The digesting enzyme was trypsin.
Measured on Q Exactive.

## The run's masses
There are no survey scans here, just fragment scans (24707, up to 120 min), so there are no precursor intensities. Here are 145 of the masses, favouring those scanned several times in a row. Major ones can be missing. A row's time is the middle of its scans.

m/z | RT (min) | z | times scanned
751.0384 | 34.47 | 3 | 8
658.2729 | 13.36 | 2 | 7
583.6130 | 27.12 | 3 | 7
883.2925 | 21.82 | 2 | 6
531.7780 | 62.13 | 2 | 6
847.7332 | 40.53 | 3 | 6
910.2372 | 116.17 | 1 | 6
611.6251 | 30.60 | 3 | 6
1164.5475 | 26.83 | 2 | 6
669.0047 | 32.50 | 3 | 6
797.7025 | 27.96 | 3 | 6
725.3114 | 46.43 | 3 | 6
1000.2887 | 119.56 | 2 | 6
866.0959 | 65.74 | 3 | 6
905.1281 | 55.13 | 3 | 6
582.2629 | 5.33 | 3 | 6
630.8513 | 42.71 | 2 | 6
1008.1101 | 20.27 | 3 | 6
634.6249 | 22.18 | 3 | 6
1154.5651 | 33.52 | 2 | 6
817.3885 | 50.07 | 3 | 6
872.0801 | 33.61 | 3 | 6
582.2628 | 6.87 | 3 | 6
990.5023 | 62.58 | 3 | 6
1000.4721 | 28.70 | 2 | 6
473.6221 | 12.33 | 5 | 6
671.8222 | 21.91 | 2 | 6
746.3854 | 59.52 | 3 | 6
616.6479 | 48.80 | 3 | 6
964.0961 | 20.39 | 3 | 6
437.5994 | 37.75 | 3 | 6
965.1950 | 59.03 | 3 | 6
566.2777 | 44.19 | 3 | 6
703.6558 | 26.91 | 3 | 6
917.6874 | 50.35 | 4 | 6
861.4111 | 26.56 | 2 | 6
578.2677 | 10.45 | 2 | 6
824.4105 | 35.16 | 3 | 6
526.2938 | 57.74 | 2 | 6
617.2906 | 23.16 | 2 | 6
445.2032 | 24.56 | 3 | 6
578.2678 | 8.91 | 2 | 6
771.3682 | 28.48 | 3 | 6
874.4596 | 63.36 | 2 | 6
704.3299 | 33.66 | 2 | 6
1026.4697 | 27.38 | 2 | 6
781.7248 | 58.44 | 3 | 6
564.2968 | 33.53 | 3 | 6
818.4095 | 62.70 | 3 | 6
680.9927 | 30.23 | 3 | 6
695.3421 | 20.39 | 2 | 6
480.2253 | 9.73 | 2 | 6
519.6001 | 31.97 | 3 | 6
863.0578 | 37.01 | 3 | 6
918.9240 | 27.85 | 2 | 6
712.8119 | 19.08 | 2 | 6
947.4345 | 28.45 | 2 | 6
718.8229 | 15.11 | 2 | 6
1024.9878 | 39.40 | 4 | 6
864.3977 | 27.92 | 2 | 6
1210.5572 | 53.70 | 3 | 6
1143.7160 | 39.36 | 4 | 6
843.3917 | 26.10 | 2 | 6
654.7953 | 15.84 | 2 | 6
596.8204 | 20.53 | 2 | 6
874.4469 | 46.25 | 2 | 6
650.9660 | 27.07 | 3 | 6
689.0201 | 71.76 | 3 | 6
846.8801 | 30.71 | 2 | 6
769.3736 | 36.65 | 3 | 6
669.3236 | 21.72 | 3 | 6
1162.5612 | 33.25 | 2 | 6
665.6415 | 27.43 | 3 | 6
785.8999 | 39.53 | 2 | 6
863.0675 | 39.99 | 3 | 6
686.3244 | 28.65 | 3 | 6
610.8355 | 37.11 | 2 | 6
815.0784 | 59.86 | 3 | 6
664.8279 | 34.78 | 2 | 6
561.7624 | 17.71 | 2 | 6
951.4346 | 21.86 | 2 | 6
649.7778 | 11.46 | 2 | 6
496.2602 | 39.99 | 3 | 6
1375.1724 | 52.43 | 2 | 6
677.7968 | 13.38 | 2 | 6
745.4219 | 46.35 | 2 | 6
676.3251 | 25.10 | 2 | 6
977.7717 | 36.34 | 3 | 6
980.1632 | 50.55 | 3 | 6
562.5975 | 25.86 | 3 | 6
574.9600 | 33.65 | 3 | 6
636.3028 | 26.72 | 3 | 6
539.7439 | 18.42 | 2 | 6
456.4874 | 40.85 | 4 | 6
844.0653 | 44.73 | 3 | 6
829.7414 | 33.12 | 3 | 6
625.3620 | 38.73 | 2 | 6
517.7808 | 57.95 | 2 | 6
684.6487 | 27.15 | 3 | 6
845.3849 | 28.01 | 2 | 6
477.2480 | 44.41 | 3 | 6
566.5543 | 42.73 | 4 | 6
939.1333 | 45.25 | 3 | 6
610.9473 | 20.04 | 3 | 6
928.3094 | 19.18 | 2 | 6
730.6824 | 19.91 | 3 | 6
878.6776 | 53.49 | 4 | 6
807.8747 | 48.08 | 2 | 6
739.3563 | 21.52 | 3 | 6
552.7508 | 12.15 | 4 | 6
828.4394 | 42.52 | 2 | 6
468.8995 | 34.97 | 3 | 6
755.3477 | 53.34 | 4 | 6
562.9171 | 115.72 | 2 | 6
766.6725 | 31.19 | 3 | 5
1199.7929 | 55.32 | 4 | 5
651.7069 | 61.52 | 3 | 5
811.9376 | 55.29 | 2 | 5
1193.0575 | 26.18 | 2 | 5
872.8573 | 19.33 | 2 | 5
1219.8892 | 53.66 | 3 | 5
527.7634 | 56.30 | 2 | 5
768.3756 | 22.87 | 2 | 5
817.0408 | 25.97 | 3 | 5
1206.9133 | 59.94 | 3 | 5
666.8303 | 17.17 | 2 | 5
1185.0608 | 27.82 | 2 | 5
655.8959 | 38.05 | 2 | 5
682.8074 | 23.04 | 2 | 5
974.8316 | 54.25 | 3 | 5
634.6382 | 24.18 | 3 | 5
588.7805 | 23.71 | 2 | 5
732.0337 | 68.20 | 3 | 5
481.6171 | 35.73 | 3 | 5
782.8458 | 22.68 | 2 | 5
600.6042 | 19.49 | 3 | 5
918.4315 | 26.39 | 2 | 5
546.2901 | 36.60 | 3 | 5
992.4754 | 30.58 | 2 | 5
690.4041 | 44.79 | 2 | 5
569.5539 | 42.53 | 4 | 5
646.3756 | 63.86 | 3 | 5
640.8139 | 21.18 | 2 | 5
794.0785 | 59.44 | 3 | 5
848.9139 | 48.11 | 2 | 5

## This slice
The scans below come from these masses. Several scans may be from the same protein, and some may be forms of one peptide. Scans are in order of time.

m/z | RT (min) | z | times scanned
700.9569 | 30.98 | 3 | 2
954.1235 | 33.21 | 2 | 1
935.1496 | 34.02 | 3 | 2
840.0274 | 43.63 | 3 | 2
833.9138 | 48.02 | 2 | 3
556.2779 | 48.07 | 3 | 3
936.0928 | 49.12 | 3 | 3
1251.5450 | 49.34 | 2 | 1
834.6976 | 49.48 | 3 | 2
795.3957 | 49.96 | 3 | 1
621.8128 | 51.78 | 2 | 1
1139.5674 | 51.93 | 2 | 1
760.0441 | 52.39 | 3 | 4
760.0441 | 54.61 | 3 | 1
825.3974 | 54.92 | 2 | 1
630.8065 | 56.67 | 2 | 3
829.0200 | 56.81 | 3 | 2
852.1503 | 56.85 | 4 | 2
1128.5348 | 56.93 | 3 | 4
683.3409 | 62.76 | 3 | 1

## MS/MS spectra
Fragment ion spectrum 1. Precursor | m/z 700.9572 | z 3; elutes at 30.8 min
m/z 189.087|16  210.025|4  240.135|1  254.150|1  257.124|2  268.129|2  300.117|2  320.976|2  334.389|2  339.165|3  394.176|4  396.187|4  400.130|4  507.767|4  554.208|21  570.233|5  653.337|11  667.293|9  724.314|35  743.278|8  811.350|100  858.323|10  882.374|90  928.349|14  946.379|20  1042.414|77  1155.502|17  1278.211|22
Call: EQC[Carbamidomethyl]GSQAGGALC[Carbamidomethyl]ASGLC[Carbamidomethyl]C[Carbamidomethyl]SK [0.90]
Peaks accounted for: int(QAG) 257.124, y3 394.176, b3-H2O 400.130, y4 554.208, y5 667.293, y6 724.314, b7-H2O 743.278, y7 811.350, y8 882.374, b10-H2O 928.349, b10 946.379, y9 1042.414, y10 1155.502

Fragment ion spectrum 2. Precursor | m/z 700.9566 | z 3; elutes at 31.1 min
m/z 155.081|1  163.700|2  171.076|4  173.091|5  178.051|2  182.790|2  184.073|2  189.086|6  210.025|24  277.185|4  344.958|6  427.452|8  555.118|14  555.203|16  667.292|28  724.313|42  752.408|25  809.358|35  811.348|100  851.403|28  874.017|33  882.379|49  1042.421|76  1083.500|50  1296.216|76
Same precursor as scan 1 and at about the same time. Shared peaks include that scan's y5, y6, y7, y8 and y9.
Call: EQC[Carbamidomethyl]GSQAGGALC[Carbamidomethyl]ASGLC[Carbamidomethyl]C[Carbamidomethyl]SK [0.90]
Peaks accounted for: y5 667.292, y6 724.313, y7 811.348, y8 882.379, y9 1042.421

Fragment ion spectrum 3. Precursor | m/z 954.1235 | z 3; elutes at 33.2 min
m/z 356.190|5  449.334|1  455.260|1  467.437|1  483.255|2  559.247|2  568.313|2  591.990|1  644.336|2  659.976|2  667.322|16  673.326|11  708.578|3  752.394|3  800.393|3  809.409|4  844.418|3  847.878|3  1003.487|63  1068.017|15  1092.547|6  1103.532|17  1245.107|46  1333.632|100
Call: RGM[Oxidation]PTWPFRSTHGQTM[Oxidation]SVVSC[Carbamidomethyl]HLR [0.45]; else GGVTC[Carbamidomethyl]EGEEKPVNTVQSNGVSTSHMKK [0.10]; else anything else [0.45]
More than one sequence is compatible with the scan.
Peaks accounted for, taking the likeliest candidate: b11++ 667.322, b11 1333.632

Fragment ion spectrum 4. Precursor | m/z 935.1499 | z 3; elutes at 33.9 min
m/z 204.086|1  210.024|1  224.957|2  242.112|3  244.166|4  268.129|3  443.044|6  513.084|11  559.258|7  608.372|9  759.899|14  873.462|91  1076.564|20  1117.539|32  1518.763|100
Call: LAVTVAAAGGSGGATTPSTGTTTPTTGTTAPK [0.60]; else anything else [0.40]
Peaks accounted for: y2 244.166, b7-H2O 608.372, y16++ 759.899, y9 873.462, y16 1518.763

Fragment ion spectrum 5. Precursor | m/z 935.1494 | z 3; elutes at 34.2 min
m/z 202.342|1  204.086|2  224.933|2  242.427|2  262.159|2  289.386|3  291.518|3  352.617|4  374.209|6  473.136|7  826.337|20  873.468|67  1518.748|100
Call: LAVTVAAAGGSGGATTPSTGTTTPTTGTTAPK [0.60]; else anything else [0.40]
Peaks accounted for: y9 873.468, y16 1518.748

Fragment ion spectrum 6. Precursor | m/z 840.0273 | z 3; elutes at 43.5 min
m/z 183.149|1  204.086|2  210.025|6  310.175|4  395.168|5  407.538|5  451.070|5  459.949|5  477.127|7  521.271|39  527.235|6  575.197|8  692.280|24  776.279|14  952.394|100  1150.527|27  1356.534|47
Call: C[Carbamidomethyl]GIM[Oxidation]DVPYPLSTSDNC[Carbamidomethyl]GNPNYK [0.60]; else anything else [0.40]
Peaks accounted for: y2 310.175, y4 521.271, b5-H2O 575.197, b6 692.280, b8 952.394, y12 1356.534

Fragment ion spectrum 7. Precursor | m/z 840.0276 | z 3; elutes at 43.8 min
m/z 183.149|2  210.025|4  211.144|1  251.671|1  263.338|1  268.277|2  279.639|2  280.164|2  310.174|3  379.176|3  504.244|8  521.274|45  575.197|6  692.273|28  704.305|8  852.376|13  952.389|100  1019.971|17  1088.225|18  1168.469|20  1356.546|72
Call: C[Carbamidomethyl]GIM[Oxidation]DVPYPLSTSDNC[Carbamidomethyl]GNPNYK [0.90]
Peaks accounted for: int(PL-CO) 183.149, int(PL) 211.144, y2 310.174, y4-NH3 504.244, y4 521.274, b5-H2O 575.197, b6 692.273, b8 952.389, y10 1168.469, y12 1356.546

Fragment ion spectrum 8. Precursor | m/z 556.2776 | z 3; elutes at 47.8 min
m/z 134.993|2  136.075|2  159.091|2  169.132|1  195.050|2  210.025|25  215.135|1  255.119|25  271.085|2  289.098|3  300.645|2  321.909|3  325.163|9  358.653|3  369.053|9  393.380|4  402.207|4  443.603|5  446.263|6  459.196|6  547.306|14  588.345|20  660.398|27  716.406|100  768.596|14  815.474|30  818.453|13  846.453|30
Call: QSFTDSWVQSNIVR [0.60]; else anything else [0.40]
Peaks accounted for: W immonium 159.091, y5 588.345, y6 716.406, y7 815.474

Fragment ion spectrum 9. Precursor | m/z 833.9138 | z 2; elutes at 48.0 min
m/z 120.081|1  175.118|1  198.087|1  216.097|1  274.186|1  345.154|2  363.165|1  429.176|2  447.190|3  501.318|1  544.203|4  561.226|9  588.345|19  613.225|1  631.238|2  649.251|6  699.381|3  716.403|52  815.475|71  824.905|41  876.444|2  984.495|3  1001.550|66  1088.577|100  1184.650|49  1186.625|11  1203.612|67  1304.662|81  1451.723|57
Call: QSFTDSWVQSNIVR [0.99]
Peaks accounted for: F immonium 120.081, y1 175.118, b2-H2O 198.087, b2 216.097, y2 274.186, b3-H2O 345.154, b3 363.165, b4-NH3 447.190, y4 501.318, b5-H2O 561.226, y5 588.345, y6-NH3 699.381, y6 716.403, y7 815.475, precursor-H2O++ 824.905, y8 1001.550, y9 1088.577, y10 1203.612, y11 1304.662, y12 1451.723

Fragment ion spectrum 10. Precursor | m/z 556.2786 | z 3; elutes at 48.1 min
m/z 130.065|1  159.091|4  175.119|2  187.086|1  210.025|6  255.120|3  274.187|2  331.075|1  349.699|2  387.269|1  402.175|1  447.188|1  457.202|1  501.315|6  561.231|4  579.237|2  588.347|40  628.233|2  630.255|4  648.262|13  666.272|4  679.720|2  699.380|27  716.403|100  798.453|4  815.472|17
Same neutral mass as scan 9, at another charge and at about the same time. Shared peaks include that scan's y1, y2, y4, y5, y6 and y7.
Call: QSFTDSWVQSNIVR [0.99]
Peaks accounted for: W immonium 159.091, y1 175.119, y2 274.187, y6-H2O++ 349.699, y3 387.269, b4-NH3 447.188, y4 501.315, b5-H2O 561.231, b5 579.237, y5 588.347, b6-H2O 648.262, b6 666.272, y6-NH3 699.380, y6 716.403, y7-NH3 798.453, y7 815.472

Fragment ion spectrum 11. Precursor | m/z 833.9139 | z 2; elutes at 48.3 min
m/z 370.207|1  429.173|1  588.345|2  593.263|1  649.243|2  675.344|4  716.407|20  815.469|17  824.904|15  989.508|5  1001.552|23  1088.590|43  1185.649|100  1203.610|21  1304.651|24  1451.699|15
The same precursor as scan 9 and at about the same time. Recurring here: that scan's y5, y6, y7, y8, y9, y10 and y11.
Call: QSFTDSWVQSNIVR [0.99]
Peaks accounted for: y5 588.345, b6-NH3 649.243, y6 716.407, y7 815.469, precursor-H2O++ 824.904, y8 1001.552, y9 1088.590, y10 1203.610, y11 1304.651

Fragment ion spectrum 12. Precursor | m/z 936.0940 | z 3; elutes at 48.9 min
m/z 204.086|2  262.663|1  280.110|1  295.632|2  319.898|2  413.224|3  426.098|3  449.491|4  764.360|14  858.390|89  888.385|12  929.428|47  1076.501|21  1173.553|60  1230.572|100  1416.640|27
Call: FGQTSHETTGGSLSADGPFAGGYC[Carbamidomethyl]FVR [0.90]
Peaks accounted for: y7 858.390, b8 888.385, y8 929.428, y9 1076.501, y10 1173.553, y11 1230.572, y13 1416.640

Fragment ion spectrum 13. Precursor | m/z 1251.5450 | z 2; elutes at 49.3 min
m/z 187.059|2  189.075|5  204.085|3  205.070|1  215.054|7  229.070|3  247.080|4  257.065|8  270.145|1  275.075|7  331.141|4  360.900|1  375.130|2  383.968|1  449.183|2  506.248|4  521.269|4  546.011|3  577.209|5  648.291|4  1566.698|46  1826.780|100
Call: C[Carbamidomethyl]GIMDVPYPLSTSDNC[Carbamidomethyl]GNPNYK [0.60]; else anything else [0.40]
Peaks accounted for: b3 331.141, y4 521.269, b5 577.209, y14 1566.698, y16 1826.780

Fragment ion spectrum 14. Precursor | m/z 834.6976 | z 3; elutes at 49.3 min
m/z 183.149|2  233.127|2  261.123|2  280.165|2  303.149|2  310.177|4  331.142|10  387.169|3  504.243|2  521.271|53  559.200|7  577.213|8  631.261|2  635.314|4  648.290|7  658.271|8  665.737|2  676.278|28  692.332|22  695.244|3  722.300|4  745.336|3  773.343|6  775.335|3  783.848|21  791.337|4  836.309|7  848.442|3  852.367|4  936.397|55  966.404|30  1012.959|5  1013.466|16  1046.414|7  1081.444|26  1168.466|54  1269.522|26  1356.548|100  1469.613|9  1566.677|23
Compared with scan 7, the neutral mass is about 15.99 Da lighter. The peaks in common include that scan's y2, y4, y10 and y12. Moved by the same mass: that scan's b6 to 676.278, b8 to 936.397.
Call: C[Carbamidomethyl]GIMDVPYPLSTSDNC[Carbamidomethyl]GNPNYK [0.99]
Peaks accounted for: int(PY-CO) 233.127, int(PY) 261.123, a3 303.149, y2 310.177, b3 331.142, y4-NH3 504.243, y4 521.271, b5-H2O 559.200, b5 577.213, y5 635.314, b6-H2O 658.271, b6 676.278, y6 692.332, a7 745.336, b7 773.343, y14-NH3++ 775.335, y14++ 783.848, y7 852.367, b8 936.397, y8 966.404, y9 1081.444, y10 1168.466, y11 1269.522, y12 1356.548, y13 1469.613, y14 1566.677

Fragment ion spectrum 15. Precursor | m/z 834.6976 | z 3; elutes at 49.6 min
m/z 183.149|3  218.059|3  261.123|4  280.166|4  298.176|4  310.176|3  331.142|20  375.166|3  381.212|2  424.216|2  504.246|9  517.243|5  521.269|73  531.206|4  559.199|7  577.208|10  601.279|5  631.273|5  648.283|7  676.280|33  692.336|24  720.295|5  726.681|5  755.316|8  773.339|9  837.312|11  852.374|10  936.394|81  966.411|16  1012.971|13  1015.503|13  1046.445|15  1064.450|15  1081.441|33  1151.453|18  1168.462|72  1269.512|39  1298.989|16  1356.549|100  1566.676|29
The same precursor as scan 14 and at about the same time. Recurring here: scan 14's y6, y7, y8, y9, y10, y11, y12 and y14.
Call: C[Carbamidomethyl]GIMDVPYPLSTSDNC[Carbamidomethyl]GNPNYK [0.99]
Peaks accounted for: b2 218.059, int(PY) 261.123, int(PLS-H2O) 280.166, int(PLS) 298.176, y2 310.176, b3 331.142, int(PNY) 375.166, y3 424.216, y4-NH3 504.246, y4 521.269, b5-H2O 559.199, b5 577.208, int(PLSTSD) 601.279, a6 648.283, b6 676.280, y6 692.336, b7-H2O 755.316, b7 773.339, y7 852.374, b8 936.394, y8 966.411, y9 1081.441, y10-NH3 1151.453, y10 1168.462, y11 1269.512, y12 1356.549, y14 1566.676

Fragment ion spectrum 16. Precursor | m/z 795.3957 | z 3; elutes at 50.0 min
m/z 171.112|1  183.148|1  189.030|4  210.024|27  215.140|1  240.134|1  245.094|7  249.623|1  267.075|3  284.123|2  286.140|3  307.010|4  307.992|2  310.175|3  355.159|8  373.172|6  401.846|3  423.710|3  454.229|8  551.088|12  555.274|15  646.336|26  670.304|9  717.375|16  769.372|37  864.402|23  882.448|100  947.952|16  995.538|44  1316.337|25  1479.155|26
Call: AVDSVPDDSSTTTLILVDSGTYK [0.90]
Peaks accounted for: b2 171.112, int(TL) 215.140, b3 286.140, y2 310.175, b4-H2O 355.159, b4 373.172, b5-H2O 454.229, y5 555.274, y6 670.304, y7 769.372, y8 882.448, y18-H2O++ 947.952, y9 995.538

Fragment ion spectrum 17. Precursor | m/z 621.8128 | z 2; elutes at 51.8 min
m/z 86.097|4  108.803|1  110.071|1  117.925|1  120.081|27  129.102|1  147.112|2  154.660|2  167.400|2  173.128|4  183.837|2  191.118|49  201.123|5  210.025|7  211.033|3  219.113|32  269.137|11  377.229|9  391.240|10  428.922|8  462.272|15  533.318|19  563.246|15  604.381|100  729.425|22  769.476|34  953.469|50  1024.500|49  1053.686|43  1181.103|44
Call: AFASDFAAAMIK [0.99]
Peaks accounted for: L/I immonium 86.097, F immonium 120.081, y1-H2O 129.102, y1 147.112, a2 191.118, b2 219.113, y3 391.240, y4 462.272, y5 533.318, y9 953.469, y10 1024.500

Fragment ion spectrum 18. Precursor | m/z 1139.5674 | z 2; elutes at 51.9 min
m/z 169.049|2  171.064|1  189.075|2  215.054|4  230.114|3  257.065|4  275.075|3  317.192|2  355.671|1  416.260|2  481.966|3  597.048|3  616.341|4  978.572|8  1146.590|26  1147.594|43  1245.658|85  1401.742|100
Call: TQIESSC[Carbamidomethyl]AGVVSC[Carbamidomethyl]ADILAVAAR [0.90]
Peaks accounted for: b2 230.114, y3 317.192, y4 416.260, y11 1146.590, y12 1245.658, y14 1401.742

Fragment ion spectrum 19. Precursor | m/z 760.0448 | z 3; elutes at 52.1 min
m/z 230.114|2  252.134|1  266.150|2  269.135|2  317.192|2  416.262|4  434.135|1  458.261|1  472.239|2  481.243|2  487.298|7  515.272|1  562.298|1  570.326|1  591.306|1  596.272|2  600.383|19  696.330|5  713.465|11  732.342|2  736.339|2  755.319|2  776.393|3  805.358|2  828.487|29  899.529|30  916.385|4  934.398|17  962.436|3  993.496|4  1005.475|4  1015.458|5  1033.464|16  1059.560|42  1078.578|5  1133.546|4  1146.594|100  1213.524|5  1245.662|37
The same neutral mass as scan 18, in a different charge state and at about the same time. Recurring here: that scan's b2, y3, y4, y11 and y12.
Call: TQIESSC[Carbamidomethyl]AGVVSC[Carbamidomethyl]ADILAVAAR [0.99]
Peaks accounted for: b2 230.114, y3 317.192, y4 416.262, int(SC[Carbamidomethyl]AD) 434.135, b4 472.239, y5 487.298, y6 600.383, y7 713.465, y8 828.487, y9 899.529, b9-H2O 916.385, b9 934.398, b10-H2O 1015.458, b10 1033.464, y10 1059.560, y11 1146.594, y12 1245.662

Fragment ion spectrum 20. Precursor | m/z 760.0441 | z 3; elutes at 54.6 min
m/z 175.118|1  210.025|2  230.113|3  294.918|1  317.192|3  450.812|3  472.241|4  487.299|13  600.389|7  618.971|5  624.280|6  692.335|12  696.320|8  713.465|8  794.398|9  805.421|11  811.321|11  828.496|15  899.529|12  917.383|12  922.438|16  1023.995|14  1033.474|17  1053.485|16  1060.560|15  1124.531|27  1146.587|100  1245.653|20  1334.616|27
The same precursor as scan 19, but 3 min later. The peaks in common include that scan's y3, y5, y6, y7, y8, y9, y11 and y12.
Call: TQIESSC[Carbamidomethyl]AGVVSC[Carbamidomethyl]ADILAVAAR [0.95]
Peaks accounted for: y1 175.118, b2 230.113, y3 317.192, b4 472.241, y5 487.299, y6 600.389, y7 713.465, y8 828.496, y9 899.529, b9-NH3 917.383, b10 1033.474, y11 1146.587, y12 1245.653

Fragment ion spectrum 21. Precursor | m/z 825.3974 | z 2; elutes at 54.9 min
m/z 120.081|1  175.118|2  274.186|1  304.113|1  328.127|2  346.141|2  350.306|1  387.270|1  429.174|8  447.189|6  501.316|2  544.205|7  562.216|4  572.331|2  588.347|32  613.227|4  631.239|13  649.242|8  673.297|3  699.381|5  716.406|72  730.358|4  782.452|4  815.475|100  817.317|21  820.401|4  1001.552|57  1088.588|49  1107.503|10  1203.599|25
Against scan 9, the neutral mass is about 17.03 Da lighter. The peaks in common include that scan's y2, y4, y5, y6, y7, y8, y9 and y10. Shifted by that mass: that scan's b3 to 346.141.
Call: [Gln->pyro-Glu]-QSFTDSWVQSNIVR [0.99]
Peaks accounted for: F immonium 120.081, y1 175.118, y2 274.186, int(TDS) 304.113, b3-H2O 328.127, b3 346.141, y3 387.270, b4-H2O 429.174, b4 447.189, y4 501.316, b5-H2O 544.205, b5 562.216, y5 588.347, b6-H2O 631.239, b6 649.242, y6-NH3 699.381, y6 716.406, y7 815.475, b7-H2O 817.317, y8 1001.552, y9 1088.588, y10 1203.599

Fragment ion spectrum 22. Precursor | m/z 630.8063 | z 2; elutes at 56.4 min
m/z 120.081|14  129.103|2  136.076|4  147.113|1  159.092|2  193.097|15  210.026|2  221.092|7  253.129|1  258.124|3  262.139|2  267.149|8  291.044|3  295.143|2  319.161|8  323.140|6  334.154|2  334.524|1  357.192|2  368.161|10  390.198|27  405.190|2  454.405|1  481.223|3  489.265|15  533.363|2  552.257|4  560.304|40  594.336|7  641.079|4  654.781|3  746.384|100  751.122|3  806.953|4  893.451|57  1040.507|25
Call: GYFFWAVAGDK [0.99]
Peaks accounted for: F immonium 120.081, y1-H2O 129.103, Y immonium 136.076, y1 147.113, W immonium 159.092, a2 193.097, b2 221.092, int(WA) 258.124, y2 262.139, int(FF-CO) 267.149, int(FF) 295.143, y3 319.161, int(FW) 334.154, int(WAV) 357.192, b3 368.161, y4 390.198, int(FWA) 405.190, int(FFW) 481.223, y5 489.265, int(FFWA) 552.257, y6 560.304, y7 746.384, y8 893.451, y9 1040.507

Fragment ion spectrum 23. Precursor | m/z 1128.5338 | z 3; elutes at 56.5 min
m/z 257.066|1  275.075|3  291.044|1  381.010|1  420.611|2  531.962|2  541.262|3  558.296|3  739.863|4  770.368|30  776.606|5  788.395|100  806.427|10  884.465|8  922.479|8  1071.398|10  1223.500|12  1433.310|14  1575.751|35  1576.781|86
Call: YPWTC[Carbamidomethyl]TDIEGITSGVQPPPC[Carbamidomethyl]QLLPDQGPEK [0.60]; else anything else [0.40]
Peaks accounted for: y5-NH3 541.262, y13++ 739.863, y7 770.368, y14++ 788.395, b10 1223.500

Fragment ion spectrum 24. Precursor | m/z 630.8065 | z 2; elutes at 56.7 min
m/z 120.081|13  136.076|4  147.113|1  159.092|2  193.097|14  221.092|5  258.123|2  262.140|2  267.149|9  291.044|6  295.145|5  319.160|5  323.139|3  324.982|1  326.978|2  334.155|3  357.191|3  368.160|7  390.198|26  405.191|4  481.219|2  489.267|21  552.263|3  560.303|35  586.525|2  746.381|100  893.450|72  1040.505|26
The same precursor as scan 22 and at about the same time. Recurring here: scan 22's y1, y2, y3, y4, y5, y6, y7 and y8.
Call: GYFFWAVAGDK [0.99]
Peaks accounted for: F immonium 120.081, Y immonium 136.076, y1 147.113, W immonium 159.092, a2 193.097, b2 221.092, int(WA) 258.123, y2 262.140, int(FF-CO) 267.149, int(FF) 295.145, y3 319.160, int(FW) 334.155, int(WAV) 357.191, b3 368.160, y4 390.198, int(FWA) 405.191, int(FFW) 481.219, y5 489.267, int(FFWA) 552.263, y6 560.303, y7 746.381, y8 893.450

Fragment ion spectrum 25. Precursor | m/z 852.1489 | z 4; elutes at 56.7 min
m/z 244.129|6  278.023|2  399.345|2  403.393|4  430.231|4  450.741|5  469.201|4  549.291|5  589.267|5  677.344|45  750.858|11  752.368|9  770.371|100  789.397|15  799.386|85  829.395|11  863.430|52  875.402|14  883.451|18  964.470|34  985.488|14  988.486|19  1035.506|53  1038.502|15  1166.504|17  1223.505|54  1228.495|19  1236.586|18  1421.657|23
Call: unidentified

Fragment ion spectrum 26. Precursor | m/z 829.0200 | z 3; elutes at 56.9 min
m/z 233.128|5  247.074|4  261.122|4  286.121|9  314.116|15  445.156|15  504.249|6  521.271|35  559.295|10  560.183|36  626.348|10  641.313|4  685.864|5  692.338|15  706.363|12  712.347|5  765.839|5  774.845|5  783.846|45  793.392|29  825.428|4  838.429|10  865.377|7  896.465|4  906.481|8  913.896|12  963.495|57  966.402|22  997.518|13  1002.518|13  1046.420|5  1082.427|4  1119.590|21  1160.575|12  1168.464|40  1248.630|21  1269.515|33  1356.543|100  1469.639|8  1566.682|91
Compared with scan 14, the neutral mass is about 17.03 Da lighter. Recurring here: that scan's y6, y8, y10, y11, y12, y13, y14 and y14++. Shifted by that mass: that scan's b3 to 314.116, b5 to 560.183.
Call: C[Pyro-carbamidomethyl]GIMDVPYPLSTSDNC[Carbamidomethyl]GNPNYK [0.70]; else anything else [0.30]
Peaks accounted for: int(PY-CO) 233.128, int(MD) 247.074, int(PY) 261.122, a3 286.121, b3 314.116, b4 445.156, y4-NH3 504.249, y4 521.271, b5 560.183, y6 692.338, y14-H2O++ 774.845, y14++ 783.846, y15++ 865.377, y16++ 913.896, y8 966.402, y10 1168.464, y11 1269.515, y12 1356.543, y13 1469.639, y14 1566.682

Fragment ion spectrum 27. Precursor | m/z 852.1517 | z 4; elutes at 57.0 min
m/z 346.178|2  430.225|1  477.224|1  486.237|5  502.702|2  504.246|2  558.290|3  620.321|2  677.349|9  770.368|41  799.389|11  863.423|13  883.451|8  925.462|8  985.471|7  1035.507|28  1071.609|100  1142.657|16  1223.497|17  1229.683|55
Call: no peptide assigned

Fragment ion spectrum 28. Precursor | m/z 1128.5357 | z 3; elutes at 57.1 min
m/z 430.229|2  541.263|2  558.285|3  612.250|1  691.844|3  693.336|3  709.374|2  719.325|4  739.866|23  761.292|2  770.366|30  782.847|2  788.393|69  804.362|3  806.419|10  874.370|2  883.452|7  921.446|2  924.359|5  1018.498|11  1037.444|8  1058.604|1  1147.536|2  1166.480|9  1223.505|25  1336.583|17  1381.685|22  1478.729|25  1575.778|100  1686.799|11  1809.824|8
Call: YPWTC[Carbamidomethyl]TDIEGITSGVQPPPC[Carbamidomethyl]QLLPDQGPEK [0.90]
Peaks accounted for: y4 430.229, y5-NH3 541.263, y5 558.285, int(PPPC[Carbamidomethyl]QL) 693.336, int(PPC[Carbamidomethyl]QLL) 709.374, y13++ 739.866, int(PWTC[Carbamidomethyl]TD) 761.292, y7 770.366, y14++ 788.393, y8 883.452, b7 924.359, b8 1037.444, b9 1166.480, b10 1223.505, b11 1336.583, y12 1381.685, y13 1478.729, y14 1575.778, y15-NH3 1686.799

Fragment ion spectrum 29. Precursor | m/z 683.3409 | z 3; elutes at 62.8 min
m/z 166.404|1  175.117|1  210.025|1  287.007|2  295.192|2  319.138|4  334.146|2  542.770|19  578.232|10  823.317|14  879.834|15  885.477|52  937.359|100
Call: VPGFGVITNIINGGMEC[Carbamidomethyl]NR [0.90]
Peaks accounted for: y1 175.117, y4 578.232, y7 823.317, b9 885.477, y8 937.359

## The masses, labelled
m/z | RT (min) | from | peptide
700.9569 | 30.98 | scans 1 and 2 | EQC[Carbamidomethyl]GSQAGGALC[Carbamidomethyl]ASGLC[Carbamidomethyl]C[Carbamidomethyl]SK
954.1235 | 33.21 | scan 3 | RGM[Oxidation]PTWPFRSTHGQTM[Oxidation]SVVSC[Carbamidomethyl]HLR (only a guess)
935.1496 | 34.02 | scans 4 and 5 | LAVTVAAAGGSGGATTPSTGTTTPTTGTTAPK (uncertain)
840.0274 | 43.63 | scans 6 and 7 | C[Carbamidomethyl]GIM[Oxidation]DVPYPLSTSDNC[Carbamidomethyl]GNPNYK
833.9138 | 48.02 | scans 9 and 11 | QSFTDSWVQSNIVR
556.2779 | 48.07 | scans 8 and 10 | QSFTDSWVQSNIVR
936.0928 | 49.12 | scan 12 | FGQTSHETTGGSLSADGPFAGGYC[Carbamidomethyl]FVR
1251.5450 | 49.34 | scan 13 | C[Carbamidomethyl]GIMDVPYPLSTSDNC[Carbamidomethyl]GNPNYK (uncertain)
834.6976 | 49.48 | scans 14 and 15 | C[Carbamidomethyl]GIMDVPYPLSTSDNC[Carbamidomethyl]GNPNYK
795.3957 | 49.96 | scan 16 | AVDSVPDDSSTTTLILVDSGTYK
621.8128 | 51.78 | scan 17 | AFASDFAAAMIK
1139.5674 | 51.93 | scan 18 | TQIESSC[Carbamidomethyl]AGVVSC[Carbamidomethyl]ADILAVAAR
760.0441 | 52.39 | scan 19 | TQIESSC[Carbamidomethyl]AGVVSC[Carbamidomethyl]ADILAVAAR
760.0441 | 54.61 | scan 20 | TQIESSC[Carbamidomethyl]AGVVSC[Carbamidomethyl]ADILAVAAR
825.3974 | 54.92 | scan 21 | [Gln->pyro-Glu]-QSFTDSWVQSNIVR
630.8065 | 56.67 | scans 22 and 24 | GYFFWAVAGDK
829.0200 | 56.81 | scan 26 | C[Pyro-carbamidomethyl]GIMDVPYPLSTSDNC[Carbamidomethyl]GNPNYK (uncertain)
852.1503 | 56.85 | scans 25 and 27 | not assigned
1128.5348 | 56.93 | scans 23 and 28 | YPWTC[Carbamidomethyl]TDIEGITSGVQPPPC[Carbamidomethyl]QLLPDQGPEK
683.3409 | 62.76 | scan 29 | VPGFGVITNIINGGMEC[Carbamidomethyl]NR